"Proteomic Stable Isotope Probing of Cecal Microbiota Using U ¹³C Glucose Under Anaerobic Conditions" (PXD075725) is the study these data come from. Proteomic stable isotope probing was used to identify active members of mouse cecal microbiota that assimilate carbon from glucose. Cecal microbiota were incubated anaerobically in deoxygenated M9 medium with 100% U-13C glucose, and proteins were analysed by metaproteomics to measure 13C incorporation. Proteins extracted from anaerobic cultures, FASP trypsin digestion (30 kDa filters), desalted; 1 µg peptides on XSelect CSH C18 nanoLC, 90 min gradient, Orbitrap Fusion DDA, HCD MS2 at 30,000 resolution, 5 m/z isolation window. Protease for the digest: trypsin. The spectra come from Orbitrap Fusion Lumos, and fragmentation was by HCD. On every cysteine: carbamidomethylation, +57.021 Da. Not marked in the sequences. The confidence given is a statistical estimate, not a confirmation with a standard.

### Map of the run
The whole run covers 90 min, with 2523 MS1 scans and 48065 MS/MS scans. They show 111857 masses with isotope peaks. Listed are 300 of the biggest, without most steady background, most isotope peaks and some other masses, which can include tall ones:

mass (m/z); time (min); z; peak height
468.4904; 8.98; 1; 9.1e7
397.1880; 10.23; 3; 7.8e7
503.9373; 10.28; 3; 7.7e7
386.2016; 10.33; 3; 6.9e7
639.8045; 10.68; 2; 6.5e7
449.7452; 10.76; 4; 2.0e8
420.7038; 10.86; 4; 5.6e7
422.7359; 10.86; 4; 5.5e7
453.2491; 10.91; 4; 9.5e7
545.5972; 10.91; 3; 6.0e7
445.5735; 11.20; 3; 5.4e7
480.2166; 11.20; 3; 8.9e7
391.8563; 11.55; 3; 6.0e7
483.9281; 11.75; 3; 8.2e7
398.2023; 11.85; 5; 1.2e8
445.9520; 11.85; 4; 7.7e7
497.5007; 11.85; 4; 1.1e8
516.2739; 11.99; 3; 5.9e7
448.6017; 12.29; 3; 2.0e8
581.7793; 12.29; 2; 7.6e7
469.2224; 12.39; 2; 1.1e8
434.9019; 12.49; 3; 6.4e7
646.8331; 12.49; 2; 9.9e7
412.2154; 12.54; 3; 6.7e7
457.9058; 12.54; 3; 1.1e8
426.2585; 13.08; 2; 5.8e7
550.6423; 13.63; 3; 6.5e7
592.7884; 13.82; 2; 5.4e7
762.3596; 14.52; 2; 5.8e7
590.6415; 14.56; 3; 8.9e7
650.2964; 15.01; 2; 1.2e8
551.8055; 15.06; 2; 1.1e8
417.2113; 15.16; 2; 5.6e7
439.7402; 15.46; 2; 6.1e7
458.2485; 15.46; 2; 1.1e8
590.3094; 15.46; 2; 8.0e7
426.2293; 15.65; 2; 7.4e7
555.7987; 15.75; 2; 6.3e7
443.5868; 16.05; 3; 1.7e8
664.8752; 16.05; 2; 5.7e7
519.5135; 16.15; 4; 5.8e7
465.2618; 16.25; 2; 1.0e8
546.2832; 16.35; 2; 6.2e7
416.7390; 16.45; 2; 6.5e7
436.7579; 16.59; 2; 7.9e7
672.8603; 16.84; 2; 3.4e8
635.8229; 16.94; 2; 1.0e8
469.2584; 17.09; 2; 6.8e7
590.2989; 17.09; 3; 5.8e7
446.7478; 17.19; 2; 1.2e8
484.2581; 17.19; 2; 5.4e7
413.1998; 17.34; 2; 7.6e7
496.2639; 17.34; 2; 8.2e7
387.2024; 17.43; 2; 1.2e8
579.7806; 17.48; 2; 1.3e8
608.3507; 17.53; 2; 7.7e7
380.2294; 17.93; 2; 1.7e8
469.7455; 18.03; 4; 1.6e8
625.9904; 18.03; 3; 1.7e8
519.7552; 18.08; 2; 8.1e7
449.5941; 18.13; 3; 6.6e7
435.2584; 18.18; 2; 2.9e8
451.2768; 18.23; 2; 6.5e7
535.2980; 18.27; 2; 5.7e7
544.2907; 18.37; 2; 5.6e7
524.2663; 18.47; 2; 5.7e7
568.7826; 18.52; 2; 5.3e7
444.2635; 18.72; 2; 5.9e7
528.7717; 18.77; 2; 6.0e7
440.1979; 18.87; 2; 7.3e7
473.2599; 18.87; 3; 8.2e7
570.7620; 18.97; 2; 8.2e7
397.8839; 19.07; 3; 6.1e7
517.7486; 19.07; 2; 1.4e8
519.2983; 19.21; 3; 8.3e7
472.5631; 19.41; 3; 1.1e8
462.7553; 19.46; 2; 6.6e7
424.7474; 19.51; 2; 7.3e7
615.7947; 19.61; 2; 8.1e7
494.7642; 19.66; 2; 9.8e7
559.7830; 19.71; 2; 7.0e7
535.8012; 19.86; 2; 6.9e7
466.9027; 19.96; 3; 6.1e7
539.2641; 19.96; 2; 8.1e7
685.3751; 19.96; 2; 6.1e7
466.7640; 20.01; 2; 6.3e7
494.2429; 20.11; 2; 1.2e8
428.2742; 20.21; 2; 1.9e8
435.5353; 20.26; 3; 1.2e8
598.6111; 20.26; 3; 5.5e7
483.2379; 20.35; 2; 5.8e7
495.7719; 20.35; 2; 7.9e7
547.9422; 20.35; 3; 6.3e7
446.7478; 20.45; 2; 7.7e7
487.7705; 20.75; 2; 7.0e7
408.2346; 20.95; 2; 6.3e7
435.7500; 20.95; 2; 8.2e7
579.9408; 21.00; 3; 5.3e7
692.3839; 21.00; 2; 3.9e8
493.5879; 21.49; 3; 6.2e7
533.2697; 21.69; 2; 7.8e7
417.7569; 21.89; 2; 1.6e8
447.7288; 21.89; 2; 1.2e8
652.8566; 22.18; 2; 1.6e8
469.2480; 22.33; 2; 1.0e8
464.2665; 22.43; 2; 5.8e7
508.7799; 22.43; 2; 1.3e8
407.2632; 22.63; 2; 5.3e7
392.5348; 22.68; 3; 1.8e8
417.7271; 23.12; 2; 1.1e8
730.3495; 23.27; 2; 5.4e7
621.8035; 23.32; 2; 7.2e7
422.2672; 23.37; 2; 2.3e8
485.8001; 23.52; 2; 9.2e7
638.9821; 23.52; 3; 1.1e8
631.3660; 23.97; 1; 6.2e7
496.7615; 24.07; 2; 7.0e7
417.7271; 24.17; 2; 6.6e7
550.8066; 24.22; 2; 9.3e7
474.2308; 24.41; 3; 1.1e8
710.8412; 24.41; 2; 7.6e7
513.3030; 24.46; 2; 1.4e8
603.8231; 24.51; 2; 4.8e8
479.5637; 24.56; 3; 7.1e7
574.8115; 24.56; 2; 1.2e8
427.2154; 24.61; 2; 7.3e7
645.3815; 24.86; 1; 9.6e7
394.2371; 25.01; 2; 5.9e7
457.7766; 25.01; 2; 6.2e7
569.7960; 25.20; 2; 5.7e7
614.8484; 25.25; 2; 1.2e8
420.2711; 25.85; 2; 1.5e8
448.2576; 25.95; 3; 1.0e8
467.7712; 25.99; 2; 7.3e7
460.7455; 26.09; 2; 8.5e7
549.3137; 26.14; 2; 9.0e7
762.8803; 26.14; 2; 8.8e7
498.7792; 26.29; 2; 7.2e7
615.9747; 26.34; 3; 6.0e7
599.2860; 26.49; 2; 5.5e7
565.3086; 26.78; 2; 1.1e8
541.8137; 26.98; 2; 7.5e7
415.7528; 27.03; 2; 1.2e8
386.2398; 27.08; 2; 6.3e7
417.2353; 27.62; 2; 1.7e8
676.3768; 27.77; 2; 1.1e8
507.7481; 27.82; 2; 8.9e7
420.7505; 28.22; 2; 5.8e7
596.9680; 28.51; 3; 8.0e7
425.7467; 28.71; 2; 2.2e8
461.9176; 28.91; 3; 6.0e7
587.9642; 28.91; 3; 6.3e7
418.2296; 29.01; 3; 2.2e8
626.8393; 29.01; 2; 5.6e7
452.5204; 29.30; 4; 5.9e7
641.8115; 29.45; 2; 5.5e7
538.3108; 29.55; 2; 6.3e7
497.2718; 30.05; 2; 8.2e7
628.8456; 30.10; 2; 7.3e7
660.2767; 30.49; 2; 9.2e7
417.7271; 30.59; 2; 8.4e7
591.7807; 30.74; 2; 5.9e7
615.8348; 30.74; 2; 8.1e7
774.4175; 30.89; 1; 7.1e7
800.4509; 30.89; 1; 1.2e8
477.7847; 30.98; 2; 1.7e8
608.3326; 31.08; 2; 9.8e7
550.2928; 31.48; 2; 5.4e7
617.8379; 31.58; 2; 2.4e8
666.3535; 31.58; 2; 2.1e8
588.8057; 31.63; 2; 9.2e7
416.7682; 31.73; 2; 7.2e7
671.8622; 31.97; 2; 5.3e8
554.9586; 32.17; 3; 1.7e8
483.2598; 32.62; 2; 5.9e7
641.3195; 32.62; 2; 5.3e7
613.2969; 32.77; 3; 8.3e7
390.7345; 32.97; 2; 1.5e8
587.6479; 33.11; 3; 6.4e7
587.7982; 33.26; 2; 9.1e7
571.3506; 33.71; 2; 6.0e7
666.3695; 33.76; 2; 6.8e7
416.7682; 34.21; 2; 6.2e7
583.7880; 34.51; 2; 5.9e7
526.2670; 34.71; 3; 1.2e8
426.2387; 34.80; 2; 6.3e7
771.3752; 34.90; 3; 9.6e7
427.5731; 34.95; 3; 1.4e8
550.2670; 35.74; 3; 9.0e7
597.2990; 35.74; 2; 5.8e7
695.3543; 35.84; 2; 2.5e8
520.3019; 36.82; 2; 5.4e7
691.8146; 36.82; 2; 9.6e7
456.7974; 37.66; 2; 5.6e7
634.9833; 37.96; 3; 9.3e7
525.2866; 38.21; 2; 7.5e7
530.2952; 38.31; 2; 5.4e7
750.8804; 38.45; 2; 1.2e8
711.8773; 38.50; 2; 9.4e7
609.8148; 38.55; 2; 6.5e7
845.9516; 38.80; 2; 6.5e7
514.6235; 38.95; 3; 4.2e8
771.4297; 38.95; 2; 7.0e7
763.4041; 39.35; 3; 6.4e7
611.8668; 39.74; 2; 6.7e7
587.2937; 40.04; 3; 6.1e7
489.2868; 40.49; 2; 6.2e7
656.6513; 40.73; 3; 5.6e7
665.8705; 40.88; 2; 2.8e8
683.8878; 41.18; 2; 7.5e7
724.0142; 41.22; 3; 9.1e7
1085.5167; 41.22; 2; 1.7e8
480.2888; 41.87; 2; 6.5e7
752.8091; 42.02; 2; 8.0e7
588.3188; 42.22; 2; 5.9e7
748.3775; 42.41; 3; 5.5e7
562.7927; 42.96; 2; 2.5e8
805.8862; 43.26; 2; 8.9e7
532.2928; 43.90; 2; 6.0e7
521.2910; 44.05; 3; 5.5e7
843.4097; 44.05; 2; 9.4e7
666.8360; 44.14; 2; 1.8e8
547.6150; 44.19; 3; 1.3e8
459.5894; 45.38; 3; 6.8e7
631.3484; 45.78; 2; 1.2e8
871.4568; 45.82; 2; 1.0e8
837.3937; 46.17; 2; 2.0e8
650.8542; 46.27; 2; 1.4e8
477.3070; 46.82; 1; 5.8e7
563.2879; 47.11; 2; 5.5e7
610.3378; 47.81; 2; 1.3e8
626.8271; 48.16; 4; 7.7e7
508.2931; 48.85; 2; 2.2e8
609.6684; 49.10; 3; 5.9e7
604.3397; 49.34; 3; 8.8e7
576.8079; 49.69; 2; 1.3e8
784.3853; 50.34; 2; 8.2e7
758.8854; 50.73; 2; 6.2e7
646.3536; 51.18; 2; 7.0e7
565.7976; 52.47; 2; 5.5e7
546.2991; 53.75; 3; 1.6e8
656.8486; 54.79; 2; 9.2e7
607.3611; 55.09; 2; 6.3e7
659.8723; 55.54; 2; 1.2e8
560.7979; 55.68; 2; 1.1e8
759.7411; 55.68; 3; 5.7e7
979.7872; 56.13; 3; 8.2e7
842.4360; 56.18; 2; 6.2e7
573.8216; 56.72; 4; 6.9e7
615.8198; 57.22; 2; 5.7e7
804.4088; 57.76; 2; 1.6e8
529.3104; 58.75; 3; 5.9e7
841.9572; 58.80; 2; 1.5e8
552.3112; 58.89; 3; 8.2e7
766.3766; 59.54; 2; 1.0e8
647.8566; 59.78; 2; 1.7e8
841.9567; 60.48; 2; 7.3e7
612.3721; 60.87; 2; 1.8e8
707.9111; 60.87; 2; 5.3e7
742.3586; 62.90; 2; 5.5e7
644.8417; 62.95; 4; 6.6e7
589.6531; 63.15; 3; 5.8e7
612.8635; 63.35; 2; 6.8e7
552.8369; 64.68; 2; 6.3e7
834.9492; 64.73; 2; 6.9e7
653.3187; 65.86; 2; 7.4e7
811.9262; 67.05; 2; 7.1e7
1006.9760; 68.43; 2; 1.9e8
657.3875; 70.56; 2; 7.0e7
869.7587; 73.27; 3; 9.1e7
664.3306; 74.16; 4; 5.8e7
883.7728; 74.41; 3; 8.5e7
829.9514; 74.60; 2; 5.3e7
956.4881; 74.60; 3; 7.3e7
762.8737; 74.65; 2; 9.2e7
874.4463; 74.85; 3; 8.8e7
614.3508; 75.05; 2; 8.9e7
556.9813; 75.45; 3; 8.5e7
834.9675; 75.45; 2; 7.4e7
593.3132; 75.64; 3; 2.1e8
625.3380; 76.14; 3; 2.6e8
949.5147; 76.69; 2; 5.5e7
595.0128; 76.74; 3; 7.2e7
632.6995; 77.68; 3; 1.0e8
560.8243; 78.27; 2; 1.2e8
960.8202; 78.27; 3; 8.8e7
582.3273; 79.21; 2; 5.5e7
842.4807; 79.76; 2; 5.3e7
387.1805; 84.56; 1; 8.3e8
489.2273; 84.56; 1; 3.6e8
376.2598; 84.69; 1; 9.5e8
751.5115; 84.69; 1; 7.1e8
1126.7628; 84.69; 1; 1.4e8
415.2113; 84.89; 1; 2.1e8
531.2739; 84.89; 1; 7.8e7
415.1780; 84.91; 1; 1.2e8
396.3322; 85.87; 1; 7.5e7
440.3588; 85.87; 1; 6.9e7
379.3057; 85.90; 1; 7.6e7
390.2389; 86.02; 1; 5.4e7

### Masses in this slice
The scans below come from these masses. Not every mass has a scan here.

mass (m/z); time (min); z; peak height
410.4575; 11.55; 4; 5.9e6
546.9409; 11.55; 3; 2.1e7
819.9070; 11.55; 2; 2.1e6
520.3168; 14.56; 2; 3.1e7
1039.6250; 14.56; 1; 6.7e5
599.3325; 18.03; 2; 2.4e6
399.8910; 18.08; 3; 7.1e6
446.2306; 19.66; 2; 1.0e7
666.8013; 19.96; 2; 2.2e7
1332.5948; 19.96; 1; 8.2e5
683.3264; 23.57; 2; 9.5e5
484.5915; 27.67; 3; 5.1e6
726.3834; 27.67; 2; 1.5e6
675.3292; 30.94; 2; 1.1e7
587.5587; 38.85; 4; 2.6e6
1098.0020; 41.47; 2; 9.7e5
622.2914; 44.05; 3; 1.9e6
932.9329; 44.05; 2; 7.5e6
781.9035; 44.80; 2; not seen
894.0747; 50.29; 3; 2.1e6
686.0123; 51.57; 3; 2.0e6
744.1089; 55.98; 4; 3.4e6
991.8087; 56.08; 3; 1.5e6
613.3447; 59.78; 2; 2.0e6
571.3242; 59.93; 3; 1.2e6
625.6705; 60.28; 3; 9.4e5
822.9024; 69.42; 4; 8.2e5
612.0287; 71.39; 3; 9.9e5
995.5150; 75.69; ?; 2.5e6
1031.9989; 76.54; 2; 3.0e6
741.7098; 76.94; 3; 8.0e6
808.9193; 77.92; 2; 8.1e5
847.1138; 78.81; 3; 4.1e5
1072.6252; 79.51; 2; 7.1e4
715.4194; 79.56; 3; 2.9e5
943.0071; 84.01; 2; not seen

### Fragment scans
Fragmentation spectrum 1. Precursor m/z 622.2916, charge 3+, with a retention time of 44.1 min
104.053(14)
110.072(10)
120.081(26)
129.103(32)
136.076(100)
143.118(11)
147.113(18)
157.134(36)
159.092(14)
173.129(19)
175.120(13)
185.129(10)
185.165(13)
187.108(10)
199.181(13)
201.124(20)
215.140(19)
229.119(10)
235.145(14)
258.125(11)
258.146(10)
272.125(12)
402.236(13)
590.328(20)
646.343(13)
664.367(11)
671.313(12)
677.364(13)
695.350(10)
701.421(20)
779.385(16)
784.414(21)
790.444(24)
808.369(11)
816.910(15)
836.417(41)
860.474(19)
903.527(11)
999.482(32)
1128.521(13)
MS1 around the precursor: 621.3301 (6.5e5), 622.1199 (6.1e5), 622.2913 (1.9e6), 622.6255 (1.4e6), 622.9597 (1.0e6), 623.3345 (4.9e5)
Annotation:
  147.113 y1
  402.236 y4
  664.367 y6
  836.417 y8
  999.482 y9
  1128.521 y10
  129.103 y1-H2O
  258.146 int VTG
  136.076 immonium Y
Match: YSISNTAEYGDYVTGPK 0.90

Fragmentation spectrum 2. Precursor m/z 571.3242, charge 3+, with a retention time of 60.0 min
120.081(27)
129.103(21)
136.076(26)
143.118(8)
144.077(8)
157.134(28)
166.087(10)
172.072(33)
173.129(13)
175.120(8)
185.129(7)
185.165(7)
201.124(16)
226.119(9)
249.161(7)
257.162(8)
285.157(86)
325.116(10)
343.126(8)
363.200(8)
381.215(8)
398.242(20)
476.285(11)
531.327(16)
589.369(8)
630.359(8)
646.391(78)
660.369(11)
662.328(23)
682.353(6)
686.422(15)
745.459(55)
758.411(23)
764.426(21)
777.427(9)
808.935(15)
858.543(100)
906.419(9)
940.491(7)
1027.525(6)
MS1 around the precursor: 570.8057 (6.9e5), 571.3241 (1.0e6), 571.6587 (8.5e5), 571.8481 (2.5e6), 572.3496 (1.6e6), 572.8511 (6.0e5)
Annotation:
  175.120 y1
  531.327 y5
  660.369 y6
  764.426 y14++
  185.129 b2
  257.162 y5-H2O++
  157.134 a2
Match: AIPLKLDSDVEGVLSR 0.90

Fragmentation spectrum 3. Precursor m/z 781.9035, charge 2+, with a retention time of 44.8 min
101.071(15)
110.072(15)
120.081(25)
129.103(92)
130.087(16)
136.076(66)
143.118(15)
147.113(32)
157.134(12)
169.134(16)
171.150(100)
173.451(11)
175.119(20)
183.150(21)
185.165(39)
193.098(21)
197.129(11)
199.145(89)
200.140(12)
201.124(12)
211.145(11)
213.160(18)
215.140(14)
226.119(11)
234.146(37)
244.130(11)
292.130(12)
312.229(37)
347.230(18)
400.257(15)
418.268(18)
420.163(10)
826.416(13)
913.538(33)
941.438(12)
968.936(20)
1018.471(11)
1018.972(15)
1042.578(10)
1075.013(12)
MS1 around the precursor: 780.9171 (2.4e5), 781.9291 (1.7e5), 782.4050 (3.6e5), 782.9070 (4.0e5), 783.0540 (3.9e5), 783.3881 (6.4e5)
Annotation: no ion series assigned
Match: no confident match

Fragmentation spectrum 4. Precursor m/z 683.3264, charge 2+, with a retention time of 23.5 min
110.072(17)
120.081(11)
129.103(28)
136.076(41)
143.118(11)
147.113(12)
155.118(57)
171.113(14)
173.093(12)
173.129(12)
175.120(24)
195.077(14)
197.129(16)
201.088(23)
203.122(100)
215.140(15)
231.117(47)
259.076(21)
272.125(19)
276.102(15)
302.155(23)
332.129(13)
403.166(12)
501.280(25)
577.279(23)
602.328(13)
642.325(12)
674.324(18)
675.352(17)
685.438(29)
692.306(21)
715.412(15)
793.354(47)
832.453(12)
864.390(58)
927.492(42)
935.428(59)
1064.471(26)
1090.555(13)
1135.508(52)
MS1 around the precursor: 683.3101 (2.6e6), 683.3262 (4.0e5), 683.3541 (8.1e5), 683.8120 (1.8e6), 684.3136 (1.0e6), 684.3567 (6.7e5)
Annotation:
  175.120 y1
  501.280 y4
  602.328 y5
  715.412 y6
  927.492 y8
  1090.555 y9
  276.102 b2
  259.076 b2-NH3
  674.324 parent-H2O++
  136.076 immonium Y
Match: QM[Oxidation]YPDLTPTQR 0.99

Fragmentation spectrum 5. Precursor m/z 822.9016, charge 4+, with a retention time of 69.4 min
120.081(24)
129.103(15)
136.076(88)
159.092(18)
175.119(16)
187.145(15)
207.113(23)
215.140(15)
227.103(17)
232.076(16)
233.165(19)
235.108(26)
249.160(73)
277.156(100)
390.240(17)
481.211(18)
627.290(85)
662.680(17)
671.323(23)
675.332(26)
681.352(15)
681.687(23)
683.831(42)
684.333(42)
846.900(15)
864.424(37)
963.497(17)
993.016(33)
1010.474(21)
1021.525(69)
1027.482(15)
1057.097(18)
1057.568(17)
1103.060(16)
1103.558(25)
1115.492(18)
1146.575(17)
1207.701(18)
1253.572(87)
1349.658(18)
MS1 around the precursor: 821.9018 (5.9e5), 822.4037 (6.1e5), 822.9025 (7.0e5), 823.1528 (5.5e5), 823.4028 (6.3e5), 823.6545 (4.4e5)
Annotation:
  1207.701 y11
  993.016 y17++
  1021.525 y18++
  681.352 y18+++
  1103.060 y19++
  1146.575 y20++
  235.108 b2
  481.211 b4-H2O
  207.113 a2
  120.081 immonium F
  136.076 immonium Y
  159.092 immonium W
  681.687 y18+++ isotope
  1103.558 y19++ isotope
Match: YAYTIEAANSYGPNNEWHPTGAVFHLIRP 0.60

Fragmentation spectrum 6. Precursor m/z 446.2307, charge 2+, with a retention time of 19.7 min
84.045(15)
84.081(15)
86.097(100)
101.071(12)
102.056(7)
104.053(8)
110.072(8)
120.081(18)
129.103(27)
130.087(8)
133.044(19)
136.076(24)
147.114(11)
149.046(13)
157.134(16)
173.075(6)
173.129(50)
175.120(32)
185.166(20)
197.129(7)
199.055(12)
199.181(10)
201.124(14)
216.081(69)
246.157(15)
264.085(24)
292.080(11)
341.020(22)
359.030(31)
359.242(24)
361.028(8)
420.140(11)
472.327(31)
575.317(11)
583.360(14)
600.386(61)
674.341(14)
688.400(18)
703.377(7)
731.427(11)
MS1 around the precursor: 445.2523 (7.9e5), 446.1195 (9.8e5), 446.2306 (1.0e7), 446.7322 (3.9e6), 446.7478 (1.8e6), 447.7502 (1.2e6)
Annotation:
  175.120 y1
  246.157 y2
  359.242 y3
  472.327 y4
  600.386 y5
  731.427 y6
  292.080 b2
  420.140 b3
  583.360 y5-NH3
  133.044 a1
  264.085 a2
  84.045 immonium Q-NH3
  86.097 immonium L/I
  101.071 immonium Q
  104.053 immonium M
Match: CMQILAR 0.99

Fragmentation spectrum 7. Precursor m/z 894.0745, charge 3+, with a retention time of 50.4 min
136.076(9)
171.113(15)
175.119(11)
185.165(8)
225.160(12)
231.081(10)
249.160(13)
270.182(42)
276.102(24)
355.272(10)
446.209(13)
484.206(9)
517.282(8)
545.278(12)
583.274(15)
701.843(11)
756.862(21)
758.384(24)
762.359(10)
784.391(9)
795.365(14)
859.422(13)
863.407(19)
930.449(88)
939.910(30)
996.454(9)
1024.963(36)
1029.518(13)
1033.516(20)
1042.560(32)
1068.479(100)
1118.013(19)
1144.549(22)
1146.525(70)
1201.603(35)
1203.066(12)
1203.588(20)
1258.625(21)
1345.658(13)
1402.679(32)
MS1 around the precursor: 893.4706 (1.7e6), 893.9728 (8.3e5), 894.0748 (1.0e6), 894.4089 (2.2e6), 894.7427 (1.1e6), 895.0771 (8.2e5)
Annotation:
  175.119 y1
  795.365 y14++
  939.910 y17++
  996.454 y18++
  1024.963 y19++
  1068.479 y20++
  1118.013 y21++
  1146.525 y22++
  1203.066 y23++
  276.102 b3
  446.209 b5
  545.278 b6
  517.282 a6
Match: SGMLGVSGISSDSRDIENAAEEGNER 0.90
Probably mixed in: VAVIGSGPAGLTCAGDLAR (2+, m/z 892.97): b2 171.113, b3 270.182, y7 762.359, y8 863.407, y10 1033.516, y12 1201.603, y13 1258.625, y14 1345.658, y15 1402.679

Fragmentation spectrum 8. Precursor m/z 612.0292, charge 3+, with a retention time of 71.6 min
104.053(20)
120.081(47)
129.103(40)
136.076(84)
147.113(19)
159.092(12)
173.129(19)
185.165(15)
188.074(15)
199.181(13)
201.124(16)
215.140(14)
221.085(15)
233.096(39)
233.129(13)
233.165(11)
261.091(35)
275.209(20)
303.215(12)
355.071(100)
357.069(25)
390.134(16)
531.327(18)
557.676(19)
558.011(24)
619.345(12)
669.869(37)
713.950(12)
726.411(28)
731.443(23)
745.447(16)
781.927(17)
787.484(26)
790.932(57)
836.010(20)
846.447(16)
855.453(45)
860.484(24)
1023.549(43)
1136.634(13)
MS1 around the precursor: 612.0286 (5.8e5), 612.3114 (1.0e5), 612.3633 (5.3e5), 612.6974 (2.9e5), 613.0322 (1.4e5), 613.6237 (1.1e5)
Annotation:
  147.113 y1
  275.209 y2
  745.447 y6
  713.950 y12++
  787.484 y13++
  836.010 y14++
  557.676 y14+++
  129.103 y1-H2O
  233.129 a2
  120.081 immonium F
  136.076 immonium Y
  558.011 y14+++ isotope
Match: YPFLLIDKVIEIDKK 0.90

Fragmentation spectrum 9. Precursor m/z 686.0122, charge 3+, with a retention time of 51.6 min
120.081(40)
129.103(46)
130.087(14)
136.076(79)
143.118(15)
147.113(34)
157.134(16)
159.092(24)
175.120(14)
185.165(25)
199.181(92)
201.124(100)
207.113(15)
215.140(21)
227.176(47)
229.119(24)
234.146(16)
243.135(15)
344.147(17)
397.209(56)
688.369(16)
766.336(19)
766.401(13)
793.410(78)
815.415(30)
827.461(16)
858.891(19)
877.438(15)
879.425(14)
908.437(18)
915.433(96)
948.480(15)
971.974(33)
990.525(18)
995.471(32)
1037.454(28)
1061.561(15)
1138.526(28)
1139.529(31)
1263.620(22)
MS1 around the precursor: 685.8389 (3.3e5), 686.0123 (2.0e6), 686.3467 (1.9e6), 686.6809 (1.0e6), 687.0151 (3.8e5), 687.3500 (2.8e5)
Annotation:
  147.113 y1
  234.146 y2
  793.410 y7
  397.209 y7++
  908.437 y8
  995.471 y9
  858.891 y15++
  915.433 y16++
  971.974 y17++
  227.176 b2
  827.461 b7
  990.525 b8
  1061.561 b9
  1263.620 b11
  129.103 y1-H2O
  130.087 y1-NH3
  199.181 a2
  201.124 int LS
  120.081 immonium F
  136.076 immonium Y
Match: ILLSREDYASDPFESVSK 0.99

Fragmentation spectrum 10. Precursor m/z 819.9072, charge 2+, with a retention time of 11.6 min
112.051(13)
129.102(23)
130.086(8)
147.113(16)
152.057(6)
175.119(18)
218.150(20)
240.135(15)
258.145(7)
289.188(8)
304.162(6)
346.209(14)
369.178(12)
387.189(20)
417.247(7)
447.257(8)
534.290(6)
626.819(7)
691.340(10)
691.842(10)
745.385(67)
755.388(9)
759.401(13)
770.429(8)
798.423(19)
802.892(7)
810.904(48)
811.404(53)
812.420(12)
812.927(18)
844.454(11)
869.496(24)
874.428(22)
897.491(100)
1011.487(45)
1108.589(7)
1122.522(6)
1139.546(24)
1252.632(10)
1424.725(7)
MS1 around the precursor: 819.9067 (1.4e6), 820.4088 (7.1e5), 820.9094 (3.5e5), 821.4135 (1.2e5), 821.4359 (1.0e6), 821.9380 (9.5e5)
Annotation:
  175.119 y1
  304.162 y2
  417.247 y3
  759.401 y6
  874.428 y7
  1011.487 y8
  1139.546 y9
  1252.632 y10
  626.819 y10++
  691.340 y11++
  755.388 y12++
  258.145 b2
  387.189 b3
  1122.522 y9-NH3
  240.135 b2-H2O
  369.178 b3-H2O
  810.904 parent-H2O++
  691.842 y11++ isotope
  811.404 parent-H2O++ isotope
Match: EKEIQHDENVIER 0.99

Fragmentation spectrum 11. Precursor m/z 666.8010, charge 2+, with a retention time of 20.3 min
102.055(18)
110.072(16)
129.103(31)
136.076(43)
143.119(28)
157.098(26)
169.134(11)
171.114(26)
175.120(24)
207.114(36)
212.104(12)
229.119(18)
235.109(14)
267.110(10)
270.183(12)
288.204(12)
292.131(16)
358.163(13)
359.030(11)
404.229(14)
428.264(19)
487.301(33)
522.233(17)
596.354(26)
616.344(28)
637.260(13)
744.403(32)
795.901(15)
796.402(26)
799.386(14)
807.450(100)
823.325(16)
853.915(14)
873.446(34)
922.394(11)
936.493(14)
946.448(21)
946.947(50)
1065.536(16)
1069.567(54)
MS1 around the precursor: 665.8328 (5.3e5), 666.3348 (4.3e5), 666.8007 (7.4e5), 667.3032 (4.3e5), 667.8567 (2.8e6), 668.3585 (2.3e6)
Annotation:
  235.109 b2
  292.131 b3
  129.103 y1-H2O
  207.114 a2
  102.055 immonium E
  136.076 immonium Y
Match: YAGTEIEYDGSK 0.60

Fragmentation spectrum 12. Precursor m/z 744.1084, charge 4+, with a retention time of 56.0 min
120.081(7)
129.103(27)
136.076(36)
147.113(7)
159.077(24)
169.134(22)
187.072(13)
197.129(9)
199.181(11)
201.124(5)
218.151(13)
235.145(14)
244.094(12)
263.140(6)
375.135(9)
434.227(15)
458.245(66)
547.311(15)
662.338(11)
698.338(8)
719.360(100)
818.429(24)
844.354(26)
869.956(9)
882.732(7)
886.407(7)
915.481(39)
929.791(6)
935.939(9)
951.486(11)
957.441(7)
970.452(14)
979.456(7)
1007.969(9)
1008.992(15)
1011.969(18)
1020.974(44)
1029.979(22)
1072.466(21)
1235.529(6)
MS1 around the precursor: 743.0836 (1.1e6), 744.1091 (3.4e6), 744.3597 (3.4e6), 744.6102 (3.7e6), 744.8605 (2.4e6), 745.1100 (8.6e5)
Annotation:
  147.113 y1
  218.151 y2
  434.227 y4
  547.311 y5
  662.338 y6
  719.360 y7
  818.429 y8
  915.481 y9
  458.245 y9++
  869.956 y17++
  951.486 y18++
  929.791 y26+++
  187.072 b2
  244.094 b3
  375.135 b4
  844.354 b8
  957.441 b9
  1072.466 b10
  1235.529 b11
  935.939 b17++
  979.456 b18++
  1029.979 b19++
  129.103 y1-H2O
  201.124 y2-NH3
  970.452 b18-H2O++
  1020.974 b19-H2O++
  159.077 a2
  169.134 int PV-CO
  197.129 int PV
  136.076 immonium Y
Match: DAGMKPEDIDYINLHGTSTPVGDISEAK 0.99

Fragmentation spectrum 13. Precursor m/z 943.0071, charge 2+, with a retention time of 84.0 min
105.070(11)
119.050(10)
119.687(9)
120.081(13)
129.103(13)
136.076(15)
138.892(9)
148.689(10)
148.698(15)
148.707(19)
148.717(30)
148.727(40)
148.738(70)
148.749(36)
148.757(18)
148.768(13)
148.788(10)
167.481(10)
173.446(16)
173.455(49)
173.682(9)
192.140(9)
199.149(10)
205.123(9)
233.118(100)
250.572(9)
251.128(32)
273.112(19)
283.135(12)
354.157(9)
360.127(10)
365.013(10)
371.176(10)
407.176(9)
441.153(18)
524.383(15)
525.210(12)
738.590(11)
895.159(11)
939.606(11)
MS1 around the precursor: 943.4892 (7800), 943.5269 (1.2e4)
Annotation: no ion series assigned
Match: no peptide assigned

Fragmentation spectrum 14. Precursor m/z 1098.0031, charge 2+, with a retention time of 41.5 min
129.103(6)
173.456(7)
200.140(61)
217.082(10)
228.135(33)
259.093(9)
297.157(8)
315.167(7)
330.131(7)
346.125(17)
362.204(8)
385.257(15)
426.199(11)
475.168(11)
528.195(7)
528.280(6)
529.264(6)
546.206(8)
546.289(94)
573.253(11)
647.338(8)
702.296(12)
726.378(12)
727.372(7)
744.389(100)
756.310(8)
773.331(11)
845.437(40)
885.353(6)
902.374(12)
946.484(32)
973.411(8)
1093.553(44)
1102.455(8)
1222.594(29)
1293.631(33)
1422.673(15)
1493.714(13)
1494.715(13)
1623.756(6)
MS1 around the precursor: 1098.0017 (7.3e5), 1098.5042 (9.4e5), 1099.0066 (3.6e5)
Annotation:
  362.204 y3
  546.289 y5
  647.338 y6
  744.389 y7
  845.437 y8
  946.484 y9
  1093.553 y10
  1222.594 y11
  1293.631 y12
  1422.673 y13
  1493.714 y14
  228.135 b2
  315.167 b3
  573.253 b5
  702.296 b6
  773.331 b7
  902.374 b8
  973.411 b9
  1102.455 b10
  129.103 y1-H2O
  528.280 y5-H2O
  529.264 y5-NH3
  726.378 y7-H2O
  297.157 b3-H2O
  426.199 b4-H2O
  756.310 b7-NH3
  885.353 b8-NH3
  200.140 a2
  217.082 int SE
  259.093 int EE
  330.131 int EEA
  346.125 int SEE
  475.168 int SEEE
  1494.715 y14 isotope
Match: NISEEEAEAEFTTPTPSNTK 0.99

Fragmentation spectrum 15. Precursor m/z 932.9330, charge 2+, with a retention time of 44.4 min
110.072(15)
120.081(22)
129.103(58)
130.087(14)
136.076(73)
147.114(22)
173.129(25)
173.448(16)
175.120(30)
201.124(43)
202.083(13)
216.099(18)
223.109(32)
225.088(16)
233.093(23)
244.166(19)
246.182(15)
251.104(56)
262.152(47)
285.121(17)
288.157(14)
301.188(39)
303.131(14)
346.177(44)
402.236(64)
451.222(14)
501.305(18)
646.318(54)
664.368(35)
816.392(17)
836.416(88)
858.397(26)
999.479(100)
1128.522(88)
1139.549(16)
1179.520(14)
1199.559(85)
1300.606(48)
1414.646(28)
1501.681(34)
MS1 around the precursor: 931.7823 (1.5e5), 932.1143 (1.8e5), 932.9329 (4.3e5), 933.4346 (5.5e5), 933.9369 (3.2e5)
Same neutral mass as scan 1, at another charge and at about the same time. Recurring here: scan 1's y1, y4, y6, y8, y9 and y10.
Annotation:
  147.114 y1
  244.166 y2
  301.188 y3
  402.236 y4
  501.305 y5
  664.368 y6
  836.416 y8
  999.479 y9
  1128.522 y10
  1199.559 y11
  1300.606 y12
  1414.646 y13
  1501.681 y14
  251.104 b2
  451.222 b4
  129.103 y1-H2O
  130.087 y1-NH3
  233.093 b2-H2O
  346.177 b3-H2O
  223.109 a2
  173.129 int SI-CO
  201.124 int SI
  202.083 int SN
  216.099 int NT
  285.121 int SNT-H2O
  288.157 int SIS
  303.131 int SNT
  136.076 immonium Y
Match: YSISNTAEYGDYVTGPK 0.99

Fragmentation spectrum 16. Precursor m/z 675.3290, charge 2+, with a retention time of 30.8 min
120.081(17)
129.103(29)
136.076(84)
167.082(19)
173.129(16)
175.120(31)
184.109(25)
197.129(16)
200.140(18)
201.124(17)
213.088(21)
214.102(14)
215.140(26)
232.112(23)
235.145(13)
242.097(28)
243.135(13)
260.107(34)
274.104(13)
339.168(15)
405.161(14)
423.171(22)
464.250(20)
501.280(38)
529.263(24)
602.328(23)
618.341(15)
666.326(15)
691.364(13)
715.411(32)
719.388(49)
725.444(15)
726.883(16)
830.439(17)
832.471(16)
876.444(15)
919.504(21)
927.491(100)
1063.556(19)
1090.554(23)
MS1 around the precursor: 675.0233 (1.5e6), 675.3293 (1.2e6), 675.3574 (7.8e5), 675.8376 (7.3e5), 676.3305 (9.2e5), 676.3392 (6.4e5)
Relative to scan 4, this peptide measures about 15.99 Da lighter. Shared peaks include scan 4's y1, y4, y5, y6, y8 and y9. Shifted by that mass: that scan's b2 to 260.107.
Annotation:
  175.120 y1
  501.280 y4
  602.328 y5
  715.411 y6
  830.439 y7
  927.491 y8
  464.250 y8++
  1090.554 y9
  260.107 b2
  423.171 b3
  242.097 b2-H2O
  405.161 b3-H2O
  232.112 a2
  666.326 parent-H2O++
  197.129 int LT-H2O
  213.088 int PD
  215.140 int LT
  136.076 immonium Y
Match: QMYPDLTPTQR 0.99
Probably mixed in: ASEGSSITACVLR (2+, m/z 675.84): y5 618.341, y6 719.388, y7 832.471, y8 919.504, y10 1063.556

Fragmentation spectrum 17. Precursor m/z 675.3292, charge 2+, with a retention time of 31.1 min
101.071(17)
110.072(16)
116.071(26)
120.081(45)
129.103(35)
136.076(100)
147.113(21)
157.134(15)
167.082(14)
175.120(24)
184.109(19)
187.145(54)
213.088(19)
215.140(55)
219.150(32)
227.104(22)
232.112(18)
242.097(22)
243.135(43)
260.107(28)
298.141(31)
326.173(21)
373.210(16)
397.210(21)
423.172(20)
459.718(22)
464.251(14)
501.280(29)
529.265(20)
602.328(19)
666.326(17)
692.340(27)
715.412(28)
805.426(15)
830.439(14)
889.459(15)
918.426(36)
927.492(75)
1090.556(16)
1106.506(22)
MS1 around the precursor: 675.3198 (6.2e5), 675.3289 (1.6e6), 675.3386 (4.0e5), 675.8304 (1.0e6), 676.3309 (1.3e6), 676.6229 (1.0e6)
The same precursor as scan 16 and at about the same time. The peaks in common include that scan's y1, y4, y5, y6, y7, y8, y8++ and y9.
Annotation:
  175.120 y1
  501.280 y4
  602.328 y5
  715.412 y6
  830.439 y7
  927.492 y8
  464.251 y8++
  1090.556 y9
  260.107 b2
  423.172 b3
  242.097 b2-H2O
  101.071 a1
  232.112 a2
  666.326 parent-H2O++
  326.173 int PDL
  136.076 immonium Y
Match: QMYPDLTPTQR 0.99

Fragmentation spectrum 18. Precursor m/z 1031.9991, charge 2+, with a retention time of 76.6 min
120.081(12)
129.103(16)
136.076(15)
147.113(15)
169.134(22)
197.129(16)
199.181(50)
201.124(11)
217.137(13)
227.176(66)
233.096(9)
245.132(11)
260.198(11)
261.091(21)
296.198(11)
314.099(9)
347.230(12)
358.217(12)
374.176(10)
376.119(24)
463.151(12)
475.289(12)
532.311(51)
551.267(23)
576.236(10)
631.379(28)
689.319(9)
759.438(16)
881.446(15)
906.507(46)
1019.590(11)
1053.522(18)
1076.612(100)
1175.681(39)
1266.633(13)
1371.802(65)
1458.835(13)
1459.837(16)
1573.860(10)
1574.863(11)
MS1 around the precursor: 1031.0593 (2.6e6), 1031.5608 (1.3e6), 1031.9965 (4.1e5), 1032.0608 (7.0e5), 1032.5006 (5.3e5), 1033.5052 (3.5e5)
Annotation:
  147.113 y1
  260.198 y2
  129.103 y1-H2O
  201.124 a2
  120.081 immonium F
Match: DLCDPNGLSFWVVGDQIK 0.30

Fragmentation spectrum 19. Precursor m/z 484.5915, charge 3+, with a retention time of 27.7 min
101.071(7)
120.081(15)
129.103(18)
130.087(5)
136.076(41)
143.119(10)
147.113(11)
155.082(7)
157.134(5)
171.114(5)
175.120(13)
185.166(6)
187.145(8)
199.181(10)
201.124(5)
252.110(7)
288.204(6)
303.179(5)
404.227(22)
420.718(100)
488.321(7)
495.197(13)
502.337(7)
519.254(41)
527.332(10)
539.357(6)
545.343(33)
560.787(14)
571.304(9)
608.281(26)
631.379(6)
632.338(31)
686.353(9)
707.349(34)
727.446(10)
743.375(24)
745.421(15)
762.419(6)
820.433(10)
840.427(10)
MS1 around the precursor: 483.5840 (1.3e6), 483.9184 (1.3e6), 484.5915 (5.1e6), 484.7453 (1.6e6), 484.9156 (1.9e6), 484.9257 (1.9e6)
Annotation:
  175.120 y1
  303.179 y3
  404.227 y4
  519.254 y5
  632.338 y6
  745.421 y7
  252.110 b2
  495.197 b4
  608.281 b5
  707.349 b6
  820.433 b7
  101.071 immonium Q
Match: NHQDLVIIDTAGR 0.99

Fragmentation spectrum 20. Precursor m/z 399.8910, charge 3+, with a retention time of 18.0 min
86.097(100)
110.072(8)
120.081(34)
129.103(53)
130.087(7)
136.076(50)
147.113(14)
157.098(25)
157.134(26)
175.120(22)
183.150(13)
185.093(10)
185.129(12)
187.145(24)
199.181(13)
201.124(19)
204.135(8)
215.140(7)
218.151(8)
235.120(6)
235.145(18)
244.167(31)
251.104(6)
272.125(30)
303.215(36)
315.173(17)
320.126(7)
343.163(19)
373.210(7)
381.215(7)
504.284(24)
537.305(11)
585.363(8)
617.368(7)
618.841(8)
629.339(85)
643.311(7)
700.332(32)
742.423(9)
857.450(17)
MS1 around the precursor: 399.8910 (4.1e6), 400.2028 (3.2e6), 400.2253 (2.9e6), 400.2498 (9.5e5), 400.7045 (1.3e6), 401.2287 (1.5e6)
Annotation:
  175.120 y1
  303.215 y2
  629.339 y5
  315.173 y5++
  742.423 y6
  857.450 y7
  185.129 b2
  157.134 a2
  272.125 int GVD
  343.163 int AGVD
  86.097 immonium L/I
Match: IAGVDIPNDKR 0.99

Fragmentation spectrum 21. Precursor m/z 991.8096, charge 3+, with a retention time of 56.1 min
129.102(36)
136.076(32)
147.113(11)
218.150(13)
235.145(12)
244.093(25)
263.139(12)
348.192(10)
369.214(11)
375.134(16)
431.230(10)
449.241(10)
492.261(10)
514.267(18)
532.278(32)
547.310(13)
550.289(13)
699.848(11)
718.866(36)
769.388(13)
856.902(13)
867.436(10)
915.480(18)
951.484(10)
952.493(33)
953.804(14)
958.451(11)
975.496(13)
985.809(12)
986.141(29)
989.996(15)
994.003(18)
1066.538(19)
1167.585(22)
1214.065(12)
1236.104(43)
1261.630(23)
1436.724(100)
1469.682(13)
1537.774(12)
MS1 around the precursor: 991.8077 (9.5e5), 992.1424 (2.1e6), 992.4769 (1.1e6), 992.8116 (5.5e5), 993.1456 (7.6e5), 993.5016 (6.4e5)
The same neutral mass as scan 12, in a different charge state and at about the same time. The peaks in common include scan 12's b3, b4, y1, y2, y5, y9 and y18++.
Annotation:
  147.113 y1
  218.150 y2
  547.310 y5
  915.480 y9
  1261.630 y13
  699.848 y14++
  951.484 y18++
  1236.104 y23++
  244.093 b3
  375.134 b4
  856.902 b15++
  1214.065 b23++
  129.102 y1-H2O
  449.241 y9-H2O++
  985.809 parent-H2O+++
  986.141 parent-NH3+++
  136.076 immonium Y
Match: DAGMKPEDIDYINLHGTSTPVGDISEAK 0.90

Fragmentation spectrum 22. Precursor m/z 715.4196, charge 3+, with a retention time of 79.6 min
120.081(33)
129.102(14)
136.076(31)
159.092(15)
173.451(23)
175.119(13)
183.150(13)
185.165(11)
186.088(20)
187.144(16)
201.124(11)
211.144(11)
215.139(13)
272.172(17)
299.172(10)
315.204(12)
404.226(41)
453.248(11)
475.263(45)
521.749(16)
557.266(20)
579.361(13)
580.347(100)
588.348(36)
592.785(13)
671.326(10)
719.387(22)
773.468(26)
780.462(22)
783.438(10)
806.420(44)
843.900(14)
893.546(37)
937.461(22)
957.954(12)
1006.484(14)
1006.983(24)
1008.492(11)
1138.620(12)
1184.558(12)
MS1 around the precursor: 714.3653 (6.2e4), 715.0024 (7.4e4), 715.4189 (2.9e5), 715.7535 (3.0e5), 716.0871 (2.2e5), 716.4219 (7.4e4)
Annotation:
  315.204 y3
  580.347 y6
  780.462 y8
  893.546 y9
  186.088 b2
  299.172 b3
  783.438 b8
  1138.620 b11
  129.102 y1-H2O
  201.124 y2-NH3
  453.248 b5-H2O
Match: ANLTAAQIINQILSIPPAPAK 0.90

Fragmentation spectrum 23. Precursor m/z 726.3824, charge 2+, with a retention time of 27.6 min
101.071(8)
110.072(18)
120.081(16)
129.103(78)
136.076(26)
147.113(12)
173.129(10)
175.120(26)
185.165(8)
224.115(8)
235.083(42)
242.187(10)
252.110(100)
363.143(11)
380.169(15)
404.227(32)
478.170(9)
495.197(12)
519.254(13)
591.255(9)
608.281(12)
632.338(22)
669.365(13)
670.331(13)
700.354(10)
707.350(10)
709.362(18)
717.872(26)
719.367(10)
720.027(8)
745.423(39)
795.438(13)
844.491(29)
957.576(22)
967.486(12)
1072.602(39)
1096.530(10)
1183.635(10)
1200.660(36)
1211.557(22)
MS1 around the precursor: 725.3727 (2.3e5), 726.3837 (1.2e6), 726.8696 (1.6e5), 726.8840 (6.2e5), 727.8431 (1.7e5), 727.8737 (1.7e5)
Same neutral mass as scan 19, at another charge and at about the same time. Shared peaks include scan 19's b4, b5, b6, y1, y4, y5, y6 and y7.
Annotation:
  175.120 y1
  404.227 y4
  519.254 y5
  632.338 y6
  745.423 y7
  844.491 y8
  957.576 y9
  1072.602 y10
  1200.660 y11
  669.365 y12++
  252.110 b2
  380.169 b3
  495.197 b4
  608.281 b5
  707.350 b6
  1183.635 y11-NH3
  235.083 b2-NH3
  363.143 b3-NH3
  478.170 b4-NH3
  591.255 b5-NH3
  224.115 a2
  717.872 parent-NH3++
  101.071 immonium Q
  110.072 immonium H
Match: NHQDLVIIDTAGR 0.99
Probably mixed in: LKDEGDSYGSLLR (2+, m/z 726.87): b2 242.187, y7 795.438, y9 967.486, y10 1096.530, y11 1211.557

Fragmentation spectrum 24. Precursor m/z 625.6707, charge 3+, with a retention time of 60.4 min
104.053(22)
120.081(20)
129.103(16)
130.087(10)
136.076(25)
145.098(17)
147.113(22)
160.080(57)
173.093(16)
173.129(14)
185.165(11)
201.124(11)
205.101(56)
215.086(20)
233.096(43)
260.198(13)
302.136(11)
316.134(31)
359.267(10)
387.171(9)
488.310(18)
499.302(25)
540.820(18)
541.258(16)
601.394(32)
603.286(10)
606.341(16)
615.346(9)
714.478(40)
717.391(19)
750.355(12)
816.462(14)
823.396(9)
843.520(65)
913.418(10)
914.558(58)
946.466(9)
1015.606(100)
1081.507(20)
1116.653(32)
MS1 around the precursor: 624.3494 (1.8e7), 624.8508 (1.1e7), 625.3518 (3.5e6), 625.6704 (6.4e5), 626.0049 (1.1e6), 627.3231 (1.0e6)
Annotation:
  147.113 y1
  717.391 y7
  816.462 y8
  946.466 b8
  129.103 y1-H2O
  130.087 y1-NH3
  201.124 y4-NH3++
  120.081 immonium F
Match: EDFGRIDILVNNAGITK 0.80
Probably mixed in: MTTAEIIEVIK (2+, m/z 624.35): b2 233.096, y2 260.198, y3 359.267, y4 488.310, y5 601.394, y6 714.478, y7 843.520, y8 914.558, y9 1015.606, y10 1116.653

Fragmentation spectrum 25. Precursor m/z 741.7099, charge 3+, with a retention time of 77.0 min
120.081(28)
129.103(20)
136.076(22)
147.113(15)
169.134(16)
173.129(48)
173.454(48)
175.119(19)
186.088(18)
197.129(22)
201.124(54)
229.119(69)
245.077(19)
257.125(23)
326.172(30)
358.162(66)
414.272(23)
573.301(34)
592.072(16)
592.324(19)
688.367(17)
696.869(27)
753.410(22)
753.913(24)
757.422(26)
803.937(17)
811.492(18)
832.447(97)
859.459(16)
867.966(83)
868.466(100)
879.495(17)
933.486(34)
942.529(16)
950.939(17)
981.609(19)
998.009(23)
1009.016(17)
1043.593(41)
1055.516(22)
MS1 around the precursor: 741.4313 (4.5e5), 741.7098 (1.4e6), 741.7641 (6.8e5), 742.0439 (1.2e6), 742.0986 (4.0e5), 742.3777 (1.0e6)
Annotation:
  175.119 y1
  696.869 y11++
  753.410 y12++
  803.937 y13++
  832.447 y14++
  867.966 y15++
  933.486 y16++
  998.009 y17++
  1055.516 y18++
  229.119 b2
  358.162 b3
  859.459 y15-NH3++
  201.124 a2
  245.077 int DE
  120.081 immonium F
  753.913 y12++ isotope
  868.466 y15++ isotope
Match: LDEMAGTIQNDILKEFMVR 0.99

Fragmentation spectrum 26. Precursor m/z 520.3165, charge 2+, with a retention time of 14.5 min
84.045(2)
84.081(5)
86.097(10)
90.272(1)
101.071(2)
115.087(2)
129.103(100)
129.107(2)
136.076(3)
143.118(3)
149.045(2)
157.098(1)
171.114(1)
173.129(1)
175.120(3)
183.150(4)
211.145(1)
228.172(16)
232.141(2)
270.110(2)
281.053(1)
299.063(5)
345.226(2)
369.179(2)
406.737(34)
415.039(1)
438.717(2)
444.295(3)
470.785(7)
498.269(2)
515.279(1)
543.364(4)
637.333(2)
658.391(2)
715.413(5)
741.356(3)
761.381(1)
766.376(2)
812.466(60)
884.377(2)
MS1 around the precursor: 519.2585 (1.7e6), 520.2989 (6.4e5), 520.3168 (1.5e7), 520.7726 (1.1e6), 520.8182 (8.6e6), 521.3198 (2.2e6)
Annotation:
  175.120 y1
  345.226 y3
  444.295 y4
  543.364 y5
  658.391 y6
  715.413 y7
  812.466 y8
  406.737 y8++
  470.785 y9++
  228.172 b2
  211.145 b2-NH3
  143.118 int VA-CO
  171.114 int VA
  270.110 int PGD
  369.179 int PGDV
  84.081 immonium K-NH3
Match: VKPGDVVAVR 0.99

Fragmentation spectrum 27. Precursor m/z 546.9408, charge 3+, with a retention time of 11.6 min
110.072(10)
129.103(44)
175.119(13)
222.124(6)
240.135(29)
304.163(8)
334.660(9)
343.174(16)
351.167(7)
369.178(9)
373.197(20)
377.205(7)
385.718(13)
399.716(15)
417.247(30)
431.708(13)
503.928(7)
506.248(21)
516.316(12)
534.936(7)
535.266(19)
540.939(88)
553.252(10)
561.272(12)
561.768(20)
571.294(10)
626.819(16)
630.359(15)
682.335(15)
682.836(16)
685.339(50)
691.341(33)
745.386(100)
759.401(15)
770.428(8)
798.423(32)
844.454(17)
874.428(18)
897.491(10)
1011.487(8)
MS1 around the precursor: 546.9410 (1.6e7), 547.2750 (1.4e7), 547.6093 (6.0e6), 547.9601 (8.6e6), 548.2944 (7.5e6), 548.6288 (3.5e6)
Same neutral mass as scan 10, at another charge and at about the same time. The peaks in common include scan 10's y1, y2, y3, y6, y7, y8, y10++ and y11++.
Annotation:
  175.119 y1
  304.163 y2
  417.247 y3
  516.316 y4
  630.359 y5
  759.401 y6
  874.428 y7
  1011.487 y8
  506.248 y8++
  626.819 y10++
  691.341 y11++
  503.928 y12+++
  561.272 y9-H2O++
  561.768 y9-NH3++
  682.335 y11-H2O++
  240.135 b2-H2O
  369.178 b3-H2O
  431.708 b7-H2O++
  553.252 b9-H2O++
  540.939 parent-H2O+++
  110.072 immonium H
  682.836 y11-H2O++ isotope
Match: EKEIQHDENVIER 0.99

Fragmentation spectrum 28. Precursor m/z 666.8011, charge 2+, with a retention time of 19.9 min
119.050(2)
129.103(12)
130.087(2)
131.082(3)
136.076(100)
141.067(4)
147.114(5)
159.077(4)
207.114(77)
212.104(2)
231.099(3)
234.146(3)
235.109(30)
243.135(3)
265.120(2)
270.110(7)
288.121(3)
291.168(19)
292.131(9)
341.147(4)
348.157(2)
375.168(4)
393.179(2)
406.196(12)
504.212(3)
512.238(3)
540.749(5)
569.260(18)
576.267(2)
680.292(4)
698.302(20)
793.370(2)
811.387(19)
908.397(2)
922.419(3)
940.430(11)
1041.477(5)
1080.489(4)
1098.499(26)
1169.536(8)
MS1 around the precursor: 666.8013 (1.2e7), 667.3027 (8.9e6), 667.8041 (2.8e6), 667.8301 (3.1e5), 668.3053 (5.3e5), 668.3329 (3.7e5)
Annotation:
  147.114 y1
  234.146 y2
  291.168 y3
  406.196 y4
  569.260 y5
  698.302 y6
  811.387 y7
  940.430 y8
  1041.477 y9
  1098.499 y10
  1169.536 y11
  235.109 b2
  292.131 b3
  393.179 b4
  129.103 y1-H2O
  130.087 y1-NH3
  680.292 y6-H2O
  793.370 y7-H2O
  922.419 y8-H2O
  512.238 y9-H2O++
  1080.489 y10-H2O
  540.749 y10-H2O++
  576.267 y11-H2O++
  375.168 b4-H2O
  504.212 b5-H2O
  207.114 a2
  131.082 int GT-CO
  141.067 int GT-H2O
  159.077 int GT
  231.099 int TE
  243.135 int EI
  270.110 int GTE-H2O
  288.121 int GTE
  136.076 immonium Y
Match: YAGTEIEYDGSK 0.99

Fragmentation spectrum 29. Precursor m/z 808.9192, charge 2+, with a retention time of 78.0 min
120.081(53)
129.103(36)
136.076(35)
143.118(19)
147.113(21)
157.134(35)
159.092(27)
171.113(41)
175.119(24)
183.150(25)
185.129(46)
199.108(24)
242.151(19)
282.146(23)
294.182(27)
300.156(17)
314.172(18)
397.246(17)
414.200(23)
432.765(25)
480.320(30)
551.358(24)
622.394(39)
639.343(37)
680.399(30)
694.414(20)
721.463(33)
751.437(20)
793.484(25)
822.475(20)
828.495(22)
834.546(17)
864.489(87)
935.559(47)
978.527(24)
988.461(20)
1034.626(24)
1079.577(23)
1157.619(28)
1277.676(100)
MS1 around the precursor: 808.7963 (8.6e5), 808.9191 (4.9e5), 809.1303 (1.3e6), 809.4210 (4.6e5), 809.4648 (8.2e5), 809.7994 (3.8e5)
Annotation:
  175.119 y1
  828.495 y7
  1157.619 y10
Match: TGMGIDDVLQAIVER 0.60; or AIDNM[Oxidation]AKDLEGKAPK 0.10
More than one peptide fits the precursor and some of the fragments.
Probably mixed in: IAEPIGLVAAVIPTTNPTSTAIFK (3+, m/z 808.80): y1 147.113, b2 185.129, y2 294.182, b3 314.172, b7 694.414, b8 793.484, b10 935.559, y9 978.527, b11 1034.626, y10 1079.577, y12 1277.676

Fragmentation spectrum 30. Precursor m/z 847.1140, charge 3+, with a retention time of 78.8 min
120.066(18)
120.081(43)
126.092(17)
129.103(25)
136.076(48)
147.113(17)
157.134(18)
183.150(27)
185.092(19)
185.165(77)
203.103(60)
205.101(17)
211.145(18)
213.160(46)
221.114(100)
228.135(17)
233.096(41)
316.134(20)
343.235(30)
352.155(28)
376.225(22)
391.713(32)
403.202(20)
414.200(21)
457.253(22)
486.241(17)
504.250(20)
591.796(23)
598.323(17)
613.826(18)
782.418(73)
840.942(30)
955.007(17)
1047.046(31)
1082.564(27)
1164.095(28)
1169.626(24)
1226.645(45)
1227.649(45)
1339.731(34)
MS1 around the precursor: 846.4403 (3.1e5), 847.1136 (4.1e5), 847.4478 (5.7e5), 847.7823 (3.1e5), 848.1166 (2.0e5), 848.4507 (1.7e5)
Annotation:
  147.113 y1
  840.942 y15++
  1047.046 y19++
  1082.564 y20++
  1164.095 y21++
  213.160 b2
  376.225 b3
  129.103 y1-H2O
  185.165 a2
  414.200 int NIGE
  136.076 immonium Y
Match: VLYAGQNIGEEYTAELEKLLTGK 0.60

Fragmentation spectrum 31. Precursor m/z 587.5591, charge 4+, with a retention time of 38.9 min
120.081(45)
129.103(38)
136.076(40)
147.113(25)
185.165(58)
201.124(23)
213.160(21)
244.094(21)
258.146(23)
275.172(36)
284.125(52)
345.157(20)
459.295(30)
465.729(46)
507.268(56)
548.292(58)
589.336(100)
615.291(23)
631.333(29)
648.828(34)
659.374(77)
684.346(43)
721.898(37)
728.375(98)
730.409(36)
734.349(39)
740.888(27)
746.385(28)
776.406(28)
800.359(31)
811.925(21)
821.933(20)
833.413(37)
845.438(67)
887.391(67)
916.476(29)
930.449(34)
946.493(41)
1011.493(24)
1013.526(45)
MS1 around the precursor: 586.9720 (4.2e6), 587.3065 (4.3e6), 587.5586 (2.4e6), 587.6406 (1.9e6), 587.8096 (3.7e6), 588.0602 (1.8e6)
Annotation:
  147.113 y1
  275.172 y2
  648.828 y11++
  684.346 y12++
  740.888 y13++
  776.406 y14++
  811.925 y15++
  946.493 y18++
  631.333 y18+++
  213.160 b2
  129.103 y1-H2O
  258.146 y2-NH3
  185.165 a2
  136.076 immonium Y
Match: IVNEPTAAALAYGLDKSDKDQK 0.90
Probably mixed in: EGGFNKLPADAAEAIQK (3+, m/z 586.97): b3 244.094, y4 459.295, y6 659.374, y7 730.409, b7 746.385, y8 845.438, y9 916.476, y10 1013.526

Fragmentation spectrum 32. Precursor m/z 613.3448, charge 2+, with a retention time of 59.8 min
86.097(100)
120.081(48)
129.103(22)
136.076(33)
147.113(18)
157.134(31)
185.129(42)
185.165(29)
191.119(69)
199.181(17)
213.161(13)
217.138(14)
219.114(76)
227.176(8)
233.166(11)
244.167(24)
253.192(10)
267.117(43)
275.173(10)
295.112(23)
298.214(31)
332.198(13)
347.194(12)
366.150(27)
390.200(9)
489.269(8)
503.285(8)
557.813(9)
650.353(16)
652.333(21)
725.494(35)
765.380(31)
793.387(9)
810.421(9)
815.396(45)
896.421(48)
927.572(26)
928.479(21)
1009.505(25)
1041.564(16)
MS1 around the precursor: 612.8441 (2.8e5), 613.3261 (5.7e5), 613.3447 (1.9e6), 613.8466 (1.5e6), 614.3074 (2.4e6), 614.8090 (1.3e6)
Annotation:
  147.113 y1
  275.173 y3
  390.200 y4
  489.269 y5
  652.333 y6
  815.396 y7
  928.479 y8
  1041.564 y9
  185.129 b2
  298.214 b3
  129.103 y1-H2O
  157.134 a2
  86.097 immonium L/I
  136.076 immonium Y
Match: IALLYYVDGAK 0.99
Probably mixed in: AFIMDFGVAEK (2+, m/z 614.31): b2 219.114, b3 332.198, y3 347.194, y5 503.285, y6 650.353, y7 765.380, y8 896.421, y9 1009.505

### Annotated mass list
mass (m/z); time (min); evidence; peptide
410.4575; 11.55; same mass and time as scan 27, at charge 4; EKEIQHDENVIER
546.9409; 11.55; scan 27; EKEIQHDENVIER
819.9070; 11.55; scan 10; EKEIQHDENVIER
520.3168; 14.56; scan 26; VKPGDVVAVR
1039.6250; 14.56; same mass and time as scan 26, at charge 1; VKPGDVVAVR
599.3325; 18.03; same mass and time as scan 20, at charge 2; IAGVDIPNDKR
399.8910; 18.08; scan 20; IAGVDIPNDKR
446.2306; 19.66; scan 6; CMQILAR
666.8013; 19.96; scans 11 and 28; YAGTEIEYDGSK
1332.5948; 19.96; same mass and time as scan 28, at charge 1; YAGTEIEYDGSK
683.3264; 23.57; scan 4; QM[Oxidation]YPDLTPTQR
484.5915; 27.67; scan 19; NHQDLVIIDTAGR
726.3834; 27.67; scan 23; NHQDLVIIDTAGR
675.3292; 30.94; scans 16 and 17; QMYPDLTPTQR
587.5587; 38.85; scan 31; IVNEPTAAALAYGLDKSDKDQK
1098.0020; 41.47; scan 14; NISEEEAEAEFTTPTPSNTK
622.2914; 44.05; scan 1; YSISNTAEYGDYVTGPK
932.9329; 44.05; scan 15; YSISNTAEYGDYVTGPK
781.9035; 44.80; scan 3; unlabelled
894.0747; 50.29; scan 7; SGMLGVSGISSDSRDIENAAEEGNER
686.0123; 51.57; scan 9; ILLSREDYASDPFESVSK
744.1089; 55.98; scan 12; DAGMKPEDIDYINLHGTSTPVGDISEAK
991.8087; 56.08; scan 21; DAGMKPEDIDYINLHGTSTPVGDISEAK
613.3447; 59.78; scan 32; IALLYYVDGAK
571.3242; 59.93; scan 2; AIPLKLDSDVEGVLSR
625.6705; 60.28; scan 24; EDFGRIDILVNNAGITK (uncertain)
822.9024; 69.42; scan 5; YAYTIEAANSYGPNNEWHPTGAVFHLIRP (uncertain)
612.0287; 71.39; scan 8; YPFLLIDKVIEIDKK
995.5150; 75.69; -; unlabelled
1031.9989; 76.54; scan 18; DLCDPNGLSFWVVGDQIK (only a guess)
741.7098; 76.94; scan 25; LDEMAGTIQNDILKEFMVR
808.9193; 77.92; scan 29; TGMGIDDVLQAIVER (uncertain)
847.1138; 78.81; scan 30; VLYAGQNIGEEYTAELEKLLTGK (uncertain)
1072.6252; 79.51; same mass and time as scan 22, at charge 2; ANLTAAQIINQILSIPPAPAK
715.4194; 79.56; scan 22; ANLTAAQIINQILSIPPAPAK
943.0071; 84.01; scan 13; unlabelled